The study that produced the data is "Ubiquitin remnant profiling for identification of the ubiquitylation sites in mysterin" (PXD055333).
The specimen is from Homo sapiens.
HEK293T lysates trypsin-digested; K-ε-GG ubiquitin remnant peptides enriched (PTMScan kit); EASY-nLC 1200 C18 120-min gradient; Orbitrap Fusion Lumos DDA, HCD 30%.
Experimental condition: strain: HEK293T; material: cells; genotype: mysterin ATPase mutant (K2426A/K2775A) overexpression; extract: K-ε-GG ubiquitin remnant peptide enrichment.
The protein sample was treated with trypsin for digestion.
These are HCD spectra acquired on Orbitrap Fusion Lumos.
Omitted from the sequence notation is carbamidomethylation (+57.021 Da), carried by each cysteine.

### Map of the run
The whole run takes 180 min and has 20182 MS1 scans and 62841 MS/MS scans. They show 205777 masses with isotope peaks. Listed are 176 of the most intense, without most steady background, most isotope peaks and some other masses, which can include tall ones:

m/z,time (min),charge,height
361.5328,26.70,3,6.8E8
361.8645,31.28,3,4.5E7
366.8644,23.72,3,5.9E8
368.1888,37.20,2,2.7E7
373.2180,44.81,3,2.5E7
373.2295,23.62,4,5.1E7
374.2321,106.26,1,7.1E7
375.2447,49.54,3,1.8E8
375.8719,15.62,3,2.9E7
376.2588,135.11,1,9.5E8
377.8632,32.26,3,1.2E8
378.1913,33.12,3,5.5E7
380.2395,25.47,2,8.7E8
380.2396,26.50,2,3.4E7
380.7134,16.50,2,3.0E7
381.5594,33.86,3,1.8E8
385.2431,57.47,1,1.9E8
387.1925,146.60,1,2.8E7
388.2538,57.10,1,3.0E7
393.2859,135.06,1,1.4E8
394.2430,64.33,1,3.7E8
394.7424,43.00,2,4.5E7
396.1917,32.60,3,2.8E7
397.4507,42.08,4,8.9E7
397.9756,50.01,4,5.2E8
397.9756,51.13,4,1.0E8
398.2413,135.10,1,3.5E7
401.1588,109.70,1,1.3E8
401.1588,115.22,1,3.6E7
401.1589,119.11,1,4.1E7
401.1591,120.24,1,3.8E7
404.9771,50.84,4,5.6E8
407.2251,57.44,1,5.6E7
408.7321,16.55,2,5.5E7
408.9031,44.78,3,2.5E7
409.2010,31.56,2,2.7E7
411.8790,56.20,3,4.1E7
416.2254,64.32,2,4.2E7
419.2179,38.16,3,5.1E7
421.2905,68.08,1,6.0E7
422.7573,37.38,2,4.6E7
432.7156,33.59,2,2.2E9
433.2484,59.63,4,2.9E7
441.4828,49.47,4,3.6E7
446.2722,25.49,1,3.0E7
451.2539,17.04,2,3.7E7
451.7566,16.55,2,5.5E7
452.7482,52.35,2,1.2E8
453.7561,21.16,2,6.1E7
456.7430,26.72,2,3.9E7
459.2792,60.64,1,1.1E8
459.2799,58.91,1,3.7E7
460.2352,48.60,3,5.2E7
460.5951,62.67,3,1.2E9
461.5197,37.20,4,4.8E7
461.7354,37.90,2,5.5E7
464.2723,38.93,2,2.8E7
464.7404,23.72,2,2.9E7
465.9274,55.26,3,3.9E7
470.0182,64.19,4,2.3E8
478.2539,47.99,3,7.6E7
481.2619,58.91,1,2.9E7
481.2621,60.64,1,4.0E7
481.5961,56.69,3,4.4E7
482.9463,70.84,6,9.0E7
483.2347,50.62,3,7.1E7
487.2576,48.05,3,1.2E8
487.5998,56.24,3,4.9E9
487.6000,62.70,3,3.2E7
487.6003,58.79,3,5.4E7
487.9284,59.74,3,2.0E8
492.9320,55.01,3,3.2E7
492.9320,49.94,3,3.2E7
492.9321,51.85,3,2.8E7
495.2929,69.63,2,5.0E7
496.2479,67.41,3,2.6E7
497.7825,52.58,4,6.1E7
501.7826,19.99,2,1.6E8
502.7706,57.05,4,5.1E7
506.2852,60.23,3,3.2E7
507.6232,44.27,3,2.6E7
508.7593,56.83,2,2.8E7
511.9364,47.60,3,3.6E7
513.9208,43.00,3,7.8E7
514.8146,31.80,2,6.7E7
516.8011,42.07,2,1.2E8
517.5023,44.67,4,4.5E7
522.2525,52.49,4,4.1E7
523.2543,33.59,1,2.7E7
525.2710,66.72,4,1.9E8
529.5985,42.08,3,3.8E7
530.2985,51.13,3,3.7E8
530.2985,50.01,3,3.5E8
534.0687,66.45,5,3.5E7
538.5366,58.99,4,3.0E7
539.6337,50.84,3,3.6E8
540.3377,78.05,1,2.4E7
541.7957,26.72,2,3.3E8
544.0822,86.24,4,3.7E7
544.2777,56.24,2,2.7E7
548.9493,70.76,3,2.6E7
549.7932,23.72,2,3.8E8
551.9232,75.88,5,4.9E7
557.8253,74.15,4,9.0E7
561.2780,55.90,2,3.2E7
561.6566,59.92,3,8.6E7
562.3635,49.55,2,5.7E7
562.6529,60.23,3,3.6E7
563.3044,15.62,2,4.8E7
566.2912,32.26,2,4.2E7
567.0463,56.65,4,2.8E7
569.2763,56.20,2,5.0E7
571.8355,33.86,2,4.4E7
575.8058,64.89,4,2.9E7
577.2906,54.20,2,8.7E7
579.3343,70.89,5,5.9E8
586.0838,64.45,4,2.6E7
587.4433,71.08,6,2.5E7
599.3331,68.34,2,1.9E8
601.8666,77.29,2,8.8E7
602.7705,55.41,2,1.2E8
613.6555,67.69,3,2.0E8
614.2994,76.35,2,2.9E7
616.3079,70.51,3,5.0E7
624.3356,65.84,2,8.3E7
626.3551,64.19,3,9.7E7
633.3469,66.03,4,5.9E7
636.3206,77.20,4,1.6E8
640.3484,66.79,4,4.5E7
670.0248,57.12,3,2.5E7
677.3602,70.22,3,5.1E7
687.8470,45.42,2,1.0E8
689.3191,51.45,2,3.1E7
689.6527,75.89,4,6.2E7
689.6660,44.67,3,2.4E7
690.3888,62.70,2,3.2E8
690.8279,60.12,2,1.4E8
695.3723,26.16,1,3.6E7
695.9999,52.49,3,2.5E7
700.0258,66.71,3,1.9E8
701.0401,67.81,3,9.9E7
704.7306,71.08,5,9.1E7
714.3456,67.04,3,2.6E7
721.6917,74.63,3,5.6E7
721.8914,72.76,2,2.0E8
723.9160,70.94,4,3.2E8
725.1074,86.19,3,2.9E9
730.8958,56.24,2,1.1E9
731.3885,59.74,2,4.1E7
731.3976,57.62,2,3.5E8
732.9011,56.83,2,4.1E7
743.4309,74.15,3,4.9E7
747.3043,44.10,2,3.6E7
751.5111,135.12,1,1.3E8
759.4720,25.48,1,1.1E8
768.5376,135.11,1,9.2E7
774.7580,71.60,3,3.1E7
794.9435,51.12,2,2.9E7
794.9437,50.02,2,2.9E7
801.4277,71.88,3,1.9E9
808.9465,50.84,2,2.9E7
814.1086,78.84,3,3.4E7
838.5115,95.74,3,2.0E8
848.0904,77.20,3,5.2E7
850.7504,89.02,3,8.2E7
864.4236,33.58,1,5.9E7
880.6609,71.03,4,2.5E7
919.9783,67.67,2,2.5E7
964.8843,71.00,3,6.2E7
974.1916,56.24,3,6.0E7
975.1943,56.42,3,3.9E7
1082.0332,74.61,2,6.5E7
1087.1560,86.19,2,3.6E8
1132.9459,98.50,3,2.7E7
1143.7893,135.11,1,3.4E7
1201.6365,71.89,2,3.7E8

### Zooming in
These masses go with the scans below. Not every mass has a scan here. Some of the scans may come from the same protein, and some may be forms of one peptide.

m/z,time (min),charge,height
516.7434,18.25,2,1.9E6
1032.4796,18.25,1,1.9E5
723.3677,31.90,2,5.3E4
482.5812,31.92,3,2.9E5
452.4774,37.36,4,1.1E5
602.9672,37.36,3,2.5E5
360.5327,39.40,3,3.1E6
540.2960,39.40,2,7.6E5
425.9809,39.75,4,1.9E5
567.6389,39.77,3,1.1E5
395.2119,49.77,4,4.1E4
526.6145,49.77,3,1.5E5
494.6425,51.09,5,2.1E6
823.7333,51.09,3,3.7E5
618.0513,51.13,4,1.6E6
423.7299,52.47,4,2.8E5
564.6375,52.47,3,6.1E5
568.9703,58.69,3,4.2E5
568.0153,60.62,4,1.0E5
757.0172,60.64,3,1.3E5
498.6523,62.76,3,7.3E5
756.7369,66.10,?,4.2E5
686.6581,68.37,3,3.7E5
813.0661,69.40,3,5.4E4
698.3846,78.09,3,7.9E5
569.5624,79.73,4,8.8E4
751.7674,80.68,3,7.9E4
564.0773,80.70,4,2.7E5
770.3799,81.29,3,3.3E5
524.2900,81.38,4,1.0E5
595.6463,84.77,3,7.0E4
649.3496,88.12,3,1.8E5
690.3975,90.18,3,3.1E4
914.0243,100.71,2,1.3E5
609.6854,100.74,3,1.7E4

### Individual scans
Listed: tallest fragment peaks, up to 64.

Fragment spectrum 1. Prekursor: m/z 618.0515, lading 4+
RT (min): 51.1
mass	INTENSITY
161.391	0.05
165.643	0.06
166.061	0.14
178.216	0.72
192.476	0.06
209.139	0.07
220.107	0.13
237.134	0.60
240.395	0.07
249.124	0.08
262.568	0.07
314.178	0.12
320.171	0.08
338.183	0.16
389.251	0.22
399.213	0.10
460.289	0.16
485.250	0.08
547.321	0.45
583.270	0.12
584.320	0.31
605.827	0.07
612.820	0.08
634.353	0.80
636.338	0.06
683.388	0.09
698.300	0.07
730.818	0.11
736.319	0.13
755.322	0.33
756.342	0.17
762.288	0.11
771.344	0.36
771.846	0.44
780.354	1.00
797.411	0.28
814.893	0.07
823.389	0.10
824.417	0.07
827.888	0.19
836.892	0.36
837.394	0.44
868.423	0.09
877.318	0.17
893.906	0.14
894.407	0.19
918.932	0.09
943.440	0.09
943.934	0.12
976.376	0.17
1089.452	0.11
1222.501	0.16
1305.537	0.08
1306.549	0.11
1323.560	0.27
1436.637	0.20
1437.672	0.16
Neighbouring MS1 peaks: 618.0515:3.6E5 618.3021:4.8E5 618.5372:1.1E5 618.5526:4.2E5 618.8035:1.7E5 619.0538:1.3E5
Candidates, best first:
* VHTFVVDCSNREDIYSSAK[GG]K (prob. 80%)
* VHTFVVDCSNREDIYSSAKK[GG] (prob. 15%)
The site of the modification is ambiguous.
Peak identities, assuming the first: y2 389.25, y3 460.29, y4 547.32, y5 634.35, y6 797.41, y6++ 399.21, y14++ 893.91, y15++ 943.44, b2 237.13, b3 338.18, b4 485.25, b5 584.32, b6 683.39, b13++ 780.35, b14++ 836.89, b3-H2O 320.17, b13-H2O++ 771.34, b14-H2O++ 827.89, a2 209.14, TF internal 249.12, b13-H2O++ iso1 771.85, b14++ iso1 837.39, y14++ iso1 894.41, y15++ iso1 943.93

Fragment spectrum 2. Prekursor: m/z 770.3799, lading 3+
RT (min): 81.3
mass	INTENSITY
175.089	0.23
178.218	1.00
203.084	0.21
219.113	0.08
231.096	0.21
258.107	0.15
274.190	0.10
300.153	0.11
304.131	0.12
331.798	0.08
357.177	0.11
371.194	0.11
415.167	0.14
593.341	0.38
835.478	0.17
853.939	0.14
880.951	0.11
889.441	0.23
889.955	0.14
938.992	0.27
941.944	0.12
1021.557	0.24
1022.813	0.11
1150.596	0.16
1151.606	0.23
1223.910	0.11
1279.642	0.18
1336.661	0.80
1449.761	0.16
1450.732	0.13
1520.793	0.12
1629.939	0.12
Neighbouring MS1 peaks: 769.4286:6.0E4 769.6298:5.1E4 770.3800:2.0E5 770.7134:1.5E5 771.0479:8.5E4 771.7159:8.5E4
Candidates, best first:
* MATEVAADALGEEWK[GG]GYVVR (prob. 99%)
Peak identities: y2 274.19, y5 593.34, y6 835.48, y7 1021.56, y8 1150.60, y9 1279.64, y10 1336.66, y11 1449.76, y12 1520.79, y14++ 853.94, y15++ 889.44, y16++ 938.99, b2 203.08, b3 304.13, y15-NH3++ 880.95, b4-H2O 415.17, a2 175.09, TE internal 231.10, AAD internal 258.11, EVA internal 300.15, VAAD internal 357.18, EVAA internal 371.19

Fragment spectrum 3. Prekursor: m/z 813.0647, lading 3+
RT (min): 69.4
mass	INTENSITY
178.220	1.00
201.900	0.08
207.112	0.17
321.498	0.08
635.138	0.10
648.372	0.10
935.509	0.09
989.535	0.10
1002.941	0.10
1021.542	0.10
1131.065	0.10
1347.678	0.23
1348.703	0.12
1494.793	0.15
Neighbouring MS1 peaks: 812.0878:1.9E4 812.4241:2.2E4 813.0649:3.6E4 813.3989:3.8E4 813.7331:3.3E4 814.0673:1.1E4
Candidates, best first:
* AYYGNINFFGGPSNTSVK[GG]TSAK (prob. 55%)
* another sequence or form (prob. 45%)
Peak identities: y5 648.37, y8 935.51, y13 1347.68, a2 207.11

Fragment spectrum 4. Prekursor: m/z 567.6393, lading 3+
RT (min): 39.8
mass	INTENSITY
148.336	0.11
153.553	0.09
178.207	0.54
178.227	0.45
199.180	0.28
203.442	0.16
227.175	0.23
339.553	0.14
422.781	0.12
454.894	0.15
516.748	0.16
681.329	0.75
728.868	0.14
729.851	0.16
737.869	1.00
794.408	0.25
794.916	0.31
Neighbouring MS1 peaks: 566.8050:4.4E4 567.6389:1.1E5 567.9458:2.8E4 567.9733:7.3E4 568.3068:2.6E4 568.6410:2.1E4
Candidates, best first:
* LLLSK[GG]GHSCYRPR (prob. 90%)
Peak identities: y8++ 516.75, y10++ 681.33, y11++ 737.87, y12++ 794.41, b2 227.18, y11-H2O++ 728.87, a2 199.18, y12++ iso1 794.92

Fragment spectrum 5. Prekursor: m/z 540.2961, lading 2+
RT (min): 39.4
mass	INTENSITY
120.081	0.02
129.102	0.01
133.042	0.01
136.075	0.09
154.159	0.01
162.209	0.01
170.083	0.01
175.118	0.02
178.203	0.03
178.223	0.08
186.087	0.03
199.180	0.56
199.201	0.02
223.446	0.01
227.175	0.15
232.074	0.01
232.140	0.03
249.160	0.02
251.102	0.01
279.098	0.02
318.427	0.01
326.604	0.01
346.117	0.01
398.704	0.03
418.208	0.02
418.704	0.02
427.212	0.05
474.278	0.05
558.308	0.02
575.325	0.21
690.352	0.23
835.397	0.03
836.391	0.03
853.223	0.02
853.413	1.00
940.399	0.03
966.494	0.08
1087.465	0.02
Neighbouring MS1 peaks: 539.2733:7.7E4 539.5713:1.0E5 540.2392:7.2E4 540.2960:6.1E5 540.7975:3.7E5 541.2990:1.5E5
Candidates, best first:
* LIYDTK[GG]GR (prob. 99%)
Peak identities: y1 175.12, y2 232.14, y3 474.28, y4 575.33, y5 690.35, y6 853.41, y6++ 427.21, y7 966.49, b2 227.18, y6-H2O 835.40, y6-NH3 836.39, y6-H2O++ 418.21, a2 199.18, YD-CO internal 251.10, YD internal 279.10, immonium Y 136.08

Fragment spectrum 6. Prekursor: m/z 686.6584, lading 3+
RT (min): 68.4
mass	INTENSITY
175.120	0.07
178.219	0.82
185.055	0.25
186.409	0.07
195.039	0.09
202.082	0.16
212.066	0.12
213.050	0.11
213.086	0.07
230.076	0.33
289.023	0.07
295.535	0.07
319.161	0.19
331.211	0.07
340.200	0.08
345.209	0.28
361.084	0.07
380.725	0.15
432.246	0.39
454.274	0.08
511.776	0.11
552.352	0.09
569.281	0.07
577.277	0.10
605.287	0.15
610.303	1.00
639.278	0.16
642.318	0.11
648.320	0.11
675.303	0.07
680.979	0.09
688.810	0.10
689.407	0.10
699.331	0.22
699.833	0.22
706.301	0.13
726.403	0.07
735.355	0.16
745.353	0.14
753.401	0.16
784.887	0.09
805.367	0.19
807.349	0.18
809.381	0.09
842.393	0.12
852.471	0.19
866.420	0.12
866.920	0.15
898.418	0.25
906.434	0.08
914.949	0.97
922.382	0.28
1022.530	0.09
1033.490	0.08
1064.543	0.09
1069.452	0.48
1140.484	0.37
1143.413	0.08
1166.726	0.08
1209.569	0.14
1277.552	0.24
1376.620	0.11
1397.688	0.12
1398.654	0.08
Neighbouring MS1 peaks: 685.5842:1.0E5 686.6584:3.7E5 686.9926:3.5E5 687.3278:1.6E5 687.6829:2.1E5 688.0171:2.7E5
Candidates, best first:
* DNPK[GG]IVHAFDMEDLGDK (prob. 99%)
Peak identities: y3 319.16, y4 432.25, y7 807.35, y8 922.38, y9 1069.45, y10 1140.48, y11 1277.55, y11++ 639.28, y12 1376.62, y12++ 688.81, y13++ 745.35, y14++ 866.42, y15++ 914.95, y15+++ 610.30, y16+++ 648.32, b2 230.08, y15-NH3++ 906.43, b2-H2O 212.07, b2-NH3 213.05, a2 202.08, prec-NH3+++ 680.98, PK[GG] internal 340.20, PK[GG]IV internal 552.35, PK[GG]IVH internal 689.41, y14++ iso1 866.92

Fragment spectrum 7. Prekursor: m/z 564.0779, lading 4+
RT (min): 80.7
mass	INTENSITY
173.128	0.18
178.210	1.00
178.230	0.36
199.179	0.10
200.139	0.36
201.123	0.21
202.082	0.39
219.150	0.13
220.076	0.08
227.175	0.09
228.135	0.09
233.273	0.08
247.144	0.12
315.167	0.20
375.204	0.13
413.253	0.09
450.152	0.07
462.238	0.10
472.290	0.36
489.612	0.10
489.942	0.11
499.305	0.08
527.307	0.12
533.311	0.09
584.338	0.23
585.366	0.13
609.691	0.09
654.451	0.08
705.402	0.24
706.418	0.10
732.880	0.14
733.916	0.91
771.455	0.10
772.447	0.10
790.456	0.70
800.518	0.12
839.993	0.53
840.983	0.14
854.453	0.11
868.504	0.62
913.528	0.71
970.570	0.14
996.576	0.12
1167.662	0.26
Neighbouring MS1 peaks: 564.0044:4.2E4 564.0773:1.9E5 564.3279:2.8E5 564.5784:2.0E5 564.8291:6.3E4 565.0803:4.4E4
Candidates, best first:
* LSNIFVIGK[GG]GNKPWISLPR (prob. 99%)
Peak identities: y4 472.29, y5 585.37, y6 771.46, y7 868.50, y10 1167.66, y10++ 584.34, y11++ 705.40, y12++ 733.92, y12+++ 489.61, y13++ 790.46, y13+++ 527.31, y14++ 839.99, y15++ 913.53, b2 201.12, b3 315.17, y4-NH3++ 228.14, a2 173.13, SN internal 202.08, FV-CO internal 219.15, FV internal 247.14, NIF internal 375.20, IGK[GG] internal 413.25, SNIF internal 462.24, y12+++ iso1 489.94

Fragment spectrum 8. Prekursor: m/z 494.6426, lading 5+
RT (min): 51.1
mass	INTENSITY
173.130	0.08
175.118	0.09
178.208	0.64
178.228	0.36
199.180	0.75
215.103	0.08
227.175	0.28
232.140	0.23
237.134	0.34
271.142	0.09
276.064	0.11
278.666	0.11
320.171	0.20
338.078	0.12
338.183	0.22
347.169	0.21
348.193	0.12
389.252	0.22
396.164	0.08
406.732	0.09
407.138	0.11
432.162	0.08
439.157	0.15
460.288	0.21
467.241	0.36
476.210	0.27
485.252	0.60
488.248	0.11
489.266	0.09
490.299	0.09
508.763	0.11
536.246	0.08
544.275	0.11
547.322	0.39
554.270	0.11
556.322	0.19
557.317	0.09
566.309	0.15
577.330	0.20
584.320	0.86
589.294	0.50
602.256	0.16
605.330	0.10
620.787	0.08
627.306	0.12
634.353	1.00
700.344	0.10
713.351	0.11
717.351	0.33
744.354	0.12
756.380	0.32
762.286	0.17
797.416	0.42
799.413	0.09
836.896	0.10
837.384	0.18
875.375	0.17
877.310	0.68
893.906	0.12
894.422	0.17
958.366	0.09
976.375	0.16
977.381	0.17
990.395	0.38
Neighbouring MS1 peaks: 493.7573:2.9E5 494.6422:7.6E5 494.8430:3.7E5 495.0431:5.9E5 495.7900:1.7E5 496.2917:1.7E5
Candidates, best first:
* VHTFVVDCSNREDIYSSAK[GG]K (prob. 98%)
Peak identities: y2 389.25, y3 460.29, y4 547.32, y5 634.35, y6 797.42, y12++ 756.38, y14++ 893.91, b2 237.13, b3 338.18, b4 485.25, b5 584.32, b14++ 836.90, b3-H2O 320.17, b4-H2O 467.24, b5-H2O 566.31, a5 556.32, TFV internal 348.19, SSAK[GG] internal 488.25

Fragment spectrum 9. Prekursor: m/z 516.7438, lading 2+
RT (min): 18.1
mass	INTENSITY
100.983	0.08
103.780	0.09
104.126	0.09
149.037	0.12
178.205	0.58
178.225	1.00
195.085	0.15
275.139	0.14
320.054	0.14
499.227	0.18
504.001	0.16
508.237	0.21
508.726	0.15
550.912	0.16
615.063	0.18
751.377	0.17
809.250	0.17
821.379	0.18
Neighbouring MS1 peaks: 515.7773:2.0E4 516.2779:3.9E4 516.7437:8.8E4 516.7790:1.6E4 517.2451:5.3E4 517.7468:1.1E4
Candidates, best first:
* GHSCYRPR (prob. 90%)
Peak identities: y5 751.38, b2 195.09, y6-NH3 821.38, prec-NH3++ 508.24

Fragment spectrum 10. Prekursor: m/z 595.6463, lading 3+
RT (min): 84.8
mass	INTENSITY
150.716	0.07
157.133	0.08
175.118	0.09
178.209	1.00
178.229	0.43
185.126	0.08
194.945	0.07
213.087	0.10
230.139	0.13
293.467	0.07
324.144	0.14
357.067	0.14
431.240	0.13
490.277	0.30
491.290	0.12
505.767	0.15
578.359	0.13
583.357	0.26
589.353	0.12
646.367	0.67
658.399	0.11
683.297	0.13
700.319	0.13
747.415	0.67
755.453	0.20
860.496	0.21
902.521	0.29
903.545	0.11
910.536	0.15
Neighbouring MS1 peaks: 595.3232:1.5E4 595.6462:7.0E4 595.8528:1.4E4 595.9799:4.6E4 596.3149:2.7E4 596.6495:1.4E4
Candidates, best first:
* HWMLDK[GG]LTGVFAPR (prob. 99%)
Peak identities: y1 175.12, y4 490.28, y5 589.35, y6 646.37, y7 747.42, y8 860.50, b2 324.14, b5 683.30

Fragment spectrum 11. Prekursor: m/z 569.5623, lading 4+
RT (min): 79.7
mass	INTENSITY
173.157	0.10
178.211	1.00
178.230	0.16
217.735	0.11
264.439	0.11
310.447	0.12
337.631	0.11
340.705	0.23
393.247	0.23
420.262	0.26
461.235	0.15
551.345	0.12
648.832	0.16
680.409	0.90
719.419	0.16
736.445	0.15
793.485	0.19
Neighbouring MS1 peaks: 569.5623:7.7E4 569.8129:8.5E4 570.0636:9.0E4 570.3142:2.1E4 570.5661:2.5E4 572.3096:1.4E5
Candidates, best first:
* QPVILWK[GG]EMDQLPVHSIK (prob. 60%)
* another sequence or form (prob. 40%)
Peak identities: y6 680.41, y6++ 340.71, y7 793.49, y11++ 648.83, b5 551.35, b4-H2O 420.26, b6-H2O 719.42

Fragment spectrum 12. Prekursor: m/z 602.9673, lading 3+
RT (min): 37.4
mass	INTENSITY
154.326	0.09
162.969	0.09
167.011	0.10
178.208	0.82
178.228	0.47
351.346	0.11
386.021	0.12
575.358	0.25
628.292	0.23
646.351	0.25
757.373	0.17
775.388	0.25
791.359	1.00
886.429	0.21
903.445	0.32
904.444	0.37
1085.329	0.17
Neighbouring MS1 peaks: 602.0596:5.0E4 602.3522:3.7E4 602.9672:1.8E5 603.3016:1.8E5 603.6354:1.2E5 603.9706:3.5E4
Candidates, best first:
* KPESEGYLQEEK[GG]QK (prob. 85%)
* another sequence or form (prob. 15%)
Peak identities: y4 646.35, y5 775.39, y6 903.45, b6 628.29, b7 791.36, b8 904.44, y5-H2O 757.37, b8-H2O 886.43

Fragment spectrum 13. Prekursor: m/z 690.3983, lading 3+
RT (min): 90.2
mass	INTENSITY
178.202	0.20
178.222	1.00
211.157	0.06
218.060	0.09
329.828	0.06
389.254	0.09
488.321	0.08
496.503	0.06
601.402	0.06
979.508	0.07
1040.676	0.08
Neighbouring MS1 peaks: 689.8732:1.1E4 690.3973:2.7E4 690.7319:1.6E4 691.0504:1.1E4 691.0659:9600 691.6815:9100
Candidates, best first:
* GCIVDANLSVLNLVIVK[GG]K (prob. 90%)
Peak identities: y2 389.25, y3 488.32, y4 601.40, y8 1040.68, b2 218.06

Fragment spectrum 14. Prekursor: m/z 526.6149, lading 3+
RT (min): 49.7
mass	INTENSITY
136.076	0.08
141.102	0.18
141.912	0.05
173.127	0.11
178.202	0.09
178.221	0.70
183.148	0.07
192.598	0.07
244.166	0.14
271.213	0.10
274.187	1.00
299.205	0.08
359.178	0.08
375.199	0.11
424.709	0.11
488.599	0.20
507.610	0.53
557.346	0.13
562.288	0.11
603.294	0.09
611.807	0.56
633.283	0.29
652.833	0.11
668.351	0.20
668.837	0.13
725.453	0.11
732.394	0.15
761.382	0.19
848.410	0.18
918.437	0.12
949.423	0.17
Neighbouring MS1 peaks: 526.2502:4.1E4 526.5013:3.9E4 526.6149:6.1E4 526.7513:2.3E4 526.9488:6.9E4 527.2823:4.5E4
Candidates, best first:
* K[GG]LFNLSKEDDVR (prob. 99%)
Peak identities: y2 274.19, y5 633.28, y6 761.38, y7 848.41, y7++ 424.71, y10++ 611.81, y11++ 668.35, b10++ 652.83, y10-NH3++ 603.29

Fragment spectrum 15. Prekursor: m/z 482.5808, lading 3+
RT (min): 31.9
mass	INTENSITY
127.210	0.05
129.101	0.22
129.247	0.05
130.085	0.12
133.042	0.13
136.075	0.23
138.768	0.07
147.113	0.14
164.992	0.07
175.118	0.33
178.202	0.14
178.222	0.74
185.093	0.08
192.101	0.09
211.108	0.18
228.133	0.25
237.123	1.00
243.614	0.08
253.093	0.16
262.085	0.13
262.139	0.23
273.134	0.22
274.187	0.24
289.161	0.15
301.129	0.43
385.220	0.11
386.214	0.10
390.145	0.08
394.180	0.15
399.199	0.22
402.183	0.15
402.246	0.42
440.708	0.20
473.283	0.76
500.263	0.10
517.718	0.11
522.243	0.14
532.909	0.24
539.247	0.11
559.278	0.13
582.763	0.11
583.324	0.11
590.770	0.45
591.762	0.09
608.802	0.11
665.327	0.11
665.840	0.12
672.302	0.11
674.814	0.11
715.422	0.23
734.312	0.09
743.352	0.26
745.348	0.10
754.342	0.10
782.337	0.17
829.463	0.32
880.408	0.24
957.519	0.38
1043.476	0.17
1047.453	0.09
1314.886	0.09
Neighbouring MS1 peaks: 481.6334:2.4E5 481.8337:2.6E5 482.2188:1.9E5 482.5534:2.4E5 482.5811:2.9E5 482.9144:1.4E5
Candidates, best first:
* VQTCQNK[GG]AQVR (prob. 99%)
Peak identities: y1 175.12, y2 274.19, y3 402.25, y4 473.28, y5 715.42, y6 829.46, y7 957.52, y8++ 559.28, b2 228.13, y3-NH3 385.22, y10-NH3++ 665.33, b2-NH3 211.11, QTC internal 390.15, immonium C(cam) 133.04
Looks chimeric with: TYHYHCALHDK (3+), giving y1 147.11, y2 262.14, y3 399.20, y6 743.35, y7 880.41, y8 1043.48

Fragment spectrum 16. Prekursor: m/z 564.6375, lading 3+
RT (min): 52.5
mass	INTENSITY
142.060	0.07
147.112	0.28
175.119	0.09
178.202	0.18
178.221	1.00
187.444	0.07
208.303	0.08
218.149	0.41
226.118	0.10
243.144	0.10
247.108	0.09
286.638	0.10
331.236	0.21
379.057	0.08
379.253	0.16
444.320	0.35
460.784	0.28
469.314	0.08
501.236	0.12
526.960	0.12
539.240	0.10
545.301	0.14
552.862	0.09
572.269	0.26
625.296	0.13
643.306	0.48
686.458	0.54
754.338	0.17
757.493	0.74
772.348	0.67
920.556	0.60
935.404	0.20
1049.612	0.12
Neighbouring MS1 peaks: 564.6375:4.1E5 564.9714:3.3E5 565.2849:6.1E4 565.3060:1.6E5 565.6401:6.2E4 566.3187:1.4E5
Candidates, best first:
* NKEEAAEYAK[GG]LLAK (prob. 99%)
Peak identities: y1 147.11, y2 218.15, y3 331.24, y4 444.32, y5 686.46, y6 757.49, y6++ 379.25, y7 920.56, y7++ 460.78, y8 1049.61, b2 243.14, b4 501.24, b5 572.27, b5++ 286.64, b6 643.31, b7 772.35, b8 935.40, b2-NH3 226.12, b6-H2O 625.30, b7-H2O 754.34, K[GG]LL internal 469.31

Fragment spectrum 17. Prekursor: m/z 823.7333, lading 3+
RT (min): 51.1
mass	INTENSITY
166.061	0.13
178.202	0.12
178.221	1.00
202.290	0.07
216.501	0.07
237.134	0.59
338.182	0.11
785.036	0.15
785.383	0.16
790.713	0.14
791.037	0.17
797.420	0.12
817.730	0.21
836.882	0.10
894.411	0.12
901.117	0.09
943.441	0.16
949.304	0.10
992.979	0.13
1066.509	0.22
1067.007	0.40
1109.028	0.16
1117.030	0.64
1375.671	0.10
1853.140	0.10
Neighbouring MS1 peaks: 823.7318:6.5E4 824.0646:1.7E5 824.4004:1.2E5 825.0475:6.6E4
Same neutral mass as scan 8, in a different charge state and at about the same time. Recurring here: scan 8's b2, b3, b14++ and y6.
Candidates, best first:
* VHTFVVDCSNREDIYSSAK[GG]K (prob. 85%)
* another sequence or form (prob. 15%)
Peak identities: y6 797.42, y15++ 943.44, y16++ 992.98, y17++ 1066.51, y18++ 1117.03, y19+++ 790.71, b2 237.13, b3 338.18, b14++ 836.88, prec-H2O+++ 817.73, y17++ iso1 1067.01

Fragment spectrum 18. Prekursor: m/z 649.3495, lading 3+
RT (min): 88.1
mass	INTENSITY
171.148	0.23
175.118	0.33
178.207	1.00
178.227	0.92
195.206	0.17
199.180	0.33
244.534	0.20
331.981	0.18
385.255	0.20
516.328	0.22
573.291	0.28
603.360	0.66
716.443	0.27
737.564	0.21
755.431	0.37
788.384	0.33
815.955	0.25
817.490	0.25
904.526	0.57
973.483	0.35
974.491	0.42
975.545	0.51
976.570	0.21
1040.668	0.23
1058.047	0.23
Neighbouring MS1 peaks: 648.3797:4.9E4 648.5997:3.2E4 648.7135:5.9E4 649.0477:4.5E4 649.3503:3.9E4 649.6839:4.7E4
Candidates, best first:
* LLDNWDTLASTLSK[GG]VR (prob. 90%)
Peak identities: y1 175.12, y3 516.33, y4 603.36, y5 716.44, y6 817.49, y7 904.53, y8 975.55, a2 199.18

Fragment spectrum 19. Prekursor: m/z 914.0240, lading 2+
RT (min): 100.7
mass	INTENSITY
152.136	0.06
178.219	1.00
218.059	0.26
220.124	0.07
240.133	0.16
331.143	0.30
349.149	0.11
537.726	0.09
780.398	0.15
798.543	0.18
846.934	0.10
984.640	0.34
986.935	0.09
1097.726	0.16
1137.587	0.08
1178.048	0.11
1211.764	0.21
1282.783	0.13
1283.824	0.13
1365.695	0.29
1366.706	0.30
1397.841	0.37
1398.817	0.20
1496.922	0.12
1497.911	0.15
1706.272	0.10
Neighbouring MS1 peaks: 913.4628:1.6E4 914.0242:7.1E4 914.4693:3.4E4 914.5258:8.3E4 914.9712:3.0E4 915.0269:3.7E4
Candidates, best first:
* GCIVDANLSVLNLVIVK (prob. 90%)
Peak identities: y7 798.54, y9 984.64, y10 1097.73, y11 1211.76, y13 1397.84, b2 218.06, b3 331.14

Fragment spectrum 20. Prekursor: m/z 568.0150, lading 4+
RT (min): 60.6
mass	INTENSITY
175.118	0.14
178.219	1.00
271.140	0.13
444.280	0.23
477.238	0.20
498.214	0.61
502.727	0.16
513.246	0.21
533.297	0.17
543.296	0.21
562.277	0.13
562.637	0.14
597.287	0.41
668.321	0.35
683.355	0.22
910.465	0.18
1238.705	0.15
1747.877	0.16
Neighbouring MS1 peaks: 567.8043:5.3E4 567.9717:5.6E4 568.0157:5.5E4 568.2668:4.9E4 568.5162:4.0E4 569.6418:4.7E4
Candidates, best first:
* IVHAFDM[Oxidation]EDLGDK[GG]AVYCR (prob. 90%)
Peak identities: y1 175.12, y3 498.21, y4 597.29, y5 668.32, y6 910.47, y7++ 513.25, b6 683.36

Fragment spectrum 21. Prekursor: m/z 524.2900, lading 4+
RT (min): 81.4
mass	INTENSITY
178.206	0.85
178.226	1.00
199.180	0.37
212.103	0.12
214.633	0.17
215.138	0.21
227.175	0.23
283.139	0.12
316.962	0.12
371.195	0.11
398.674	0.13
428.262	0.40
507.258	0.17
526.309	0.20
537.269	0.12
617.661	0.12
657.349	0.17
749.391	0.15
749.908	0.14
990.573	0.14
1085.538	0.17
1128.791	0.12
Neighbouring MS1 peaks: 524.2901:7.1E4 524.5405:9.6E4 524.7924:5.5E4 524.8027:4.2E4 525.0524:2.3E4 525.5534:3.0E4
Candidates, best first:
* LLEIQGK[GG]IEAVEMHLTR (prob. 90%)
Peak identities: y4 526.31, y5 657.35, y9 1085.54, y12++ 749.39, b2 227.18, a2 199.18, EIQ internal 371.20

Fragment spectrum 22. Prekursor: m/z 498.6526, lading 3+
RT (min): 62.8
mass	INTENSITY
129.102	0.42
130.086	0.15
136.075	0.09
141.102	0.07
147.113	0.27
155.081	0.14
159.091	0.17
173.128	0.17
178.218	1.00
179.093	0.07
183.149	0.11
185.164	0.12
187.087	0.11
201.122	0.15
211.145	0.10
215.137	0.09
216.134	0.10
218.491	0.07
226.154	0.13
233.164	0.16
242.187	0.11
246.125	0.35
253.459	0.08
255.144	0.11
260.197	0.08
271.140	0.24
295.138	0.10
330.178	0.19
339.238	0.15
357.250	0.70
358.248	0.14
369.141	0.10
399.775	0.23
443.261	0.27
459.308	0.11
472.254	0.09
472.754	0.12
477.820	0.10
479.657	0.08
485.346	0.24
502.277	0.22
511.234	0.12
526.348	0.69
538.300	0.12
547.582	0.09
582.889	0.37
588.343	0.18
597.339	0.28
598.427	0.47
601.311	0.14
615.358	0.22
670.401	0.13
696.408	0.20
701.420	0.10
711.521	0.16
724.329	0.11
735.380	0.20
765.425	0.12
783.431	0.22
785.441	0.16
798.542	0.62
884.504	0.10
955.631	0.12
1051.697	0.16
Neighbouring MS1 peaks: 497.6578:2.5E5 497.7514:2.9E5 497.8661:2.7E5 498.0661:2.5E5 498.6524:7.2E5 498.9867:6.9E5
Candidates, best first:
* SK[GG]LPGVSLLKPLK (prob. 99%)
Peak identities: y1 147.11, y2 260.20, y3 357.25, y4 485.35, y5 598.43, y6 711.52, y7 798.54, y7++ 399.78, y9++ 477.82, y10 1051.70, y10++ 526.35, y11++ 582.89, b2 330.18, b3 443.26, b5 597.34, b6 696.41, b7 783.43, y1-H2O 129.10, y1-NH3 130.09, y2-H2O 242.19, y3-H2O 339.24, b7-H2O 765.43, PG internal 155.08, SL-CO internal 173.13, LP-CO internal 183.15, SL internal 201.12, LP internal 211.15, KP internal 226.15

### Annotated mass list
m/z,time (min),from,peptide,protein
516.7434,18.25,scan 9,GHSCYRPR,RPS6
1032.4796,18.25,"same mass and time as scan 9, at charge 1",GHSCYRPR,RPS6
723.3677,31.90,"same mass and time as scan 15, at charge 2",VQTCQNK[GG]AQVR,APEX2
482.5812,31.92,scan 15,VQTCQNK[GG]AQVR,APEX2
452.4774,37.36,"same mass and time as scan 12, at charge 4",KPESEGYLQEEK[GG]QK,CEP55
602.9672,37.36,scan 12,KPESEGYLQEEK[GG]QK,CEP55
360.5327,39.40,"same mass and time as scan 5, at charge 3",LIYDTK[GG]GR,RPS4X
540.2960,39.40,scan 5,LIYDTK[GG]GR,RPS4X
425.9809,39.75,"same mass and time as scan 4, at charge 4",LLLSK[GG]GHSCYRPR,RPS6
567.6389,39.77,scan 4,LLLSK[GG]GHSCYRPR,RPS6
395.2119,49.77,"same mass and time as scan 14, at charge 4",K[GG]LFNLSKEDDVR,RPS6
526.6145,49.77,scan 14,K[GG]LFNLSKEDDVR,RPS6
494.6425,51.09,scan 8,VHTFVVDCSNREDIYSSAK[GG]K,HSD17B11
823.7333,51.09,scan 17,VHTFVVDCSNREDIYSSAK[GG]K,HSD17B11
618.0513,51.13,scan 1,VHTFVVDCSNREDIYSSAK[GG]K (site uncertain),HSD17B11
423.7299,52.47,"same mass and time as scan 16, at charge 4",NKEEAAEYAK[GG]LLAK,RPS6
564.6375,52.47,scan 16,NKEEAAEYAK[GG]LLAK,RPS6
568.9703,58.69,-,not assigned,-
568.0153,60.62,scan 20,IVHAFDM[Oxidation]EDLGDK[GG]AVYCR,CISD1
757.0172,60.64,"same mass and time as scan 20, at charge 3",IVHAFDM[Oxidation]EDLGDK[GG]AVYCR,CISD1
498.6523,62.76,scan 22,SK[GG]LPGVSLLKPLK,UGCG
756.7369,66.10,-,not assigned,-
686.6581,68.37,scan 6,DNPK[GG]IVHAFDMEDLGDK,CISD1
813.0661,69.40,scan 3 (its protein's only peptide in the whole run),AYYGNINFFGGPSNTSVK[GG]TSAK (uncertain),"POLE2, if the peptide is right (rests on one peptide)"
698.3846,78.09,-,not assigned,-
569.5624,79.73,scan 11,QPVILWK[GG]EMDQLPVHSIK (uncertain),"GTF3C4, if the peptide is right"
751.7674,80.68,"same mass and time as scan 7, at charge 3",LSNIFVIGK[GG]GNKPWISLPR,RPS4X
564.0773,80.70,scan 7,LSNIFVIGK[GG]GNKPWISLPR,RPS4X
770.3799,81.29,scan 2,MATEVAADALGEEWK[GG]GYVVR,RPS6
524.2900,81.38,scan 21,LLEIQGK[GG]IEAVEMHLTR,GTF3C4
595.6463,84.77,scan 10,HWMLDK[GG]LTGVFAPR,RPS4X (or a close relative)
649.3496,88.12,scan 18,LLDNWDTLASTLSK[GG]VR,"APOA1 of Bos taurus, a contaminant"
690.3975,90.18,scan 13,GCIVDANLSVLNLVIVK[GG]K,RPS6
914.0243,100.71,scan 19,GCIVDANLSVLNLVIVK,RPS6
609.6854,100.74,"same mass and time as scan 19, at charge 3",GCIVDANLSVLNLVIVK,RPS6

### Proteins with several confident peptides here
- Scans 2, 4, 9, 13, 14, 16 and 19: 7 peptides of Small ribosomal subunit protein eS6 (RPS6, P62753). These scans cover residues 32-51, 75-87, 99-116, 143-154 and 202-215 of its 249 residues.
- Scans 5, 7 and 10: 3 peptides of Small ribosomal subunit protein eS4, X isoform (RPS4X, P62701). These scans cover residues 17-30, 101-108 and 222-240 of its 263 residues. 1 of the peptides could also come from a close relative.
- Scans 6 and 20: 2 peptides of CDGSH iron-sulfur domain-containing protein 1 (CISD1, Q9NZ45). These scans cover residues 52-73 of its 108 residues.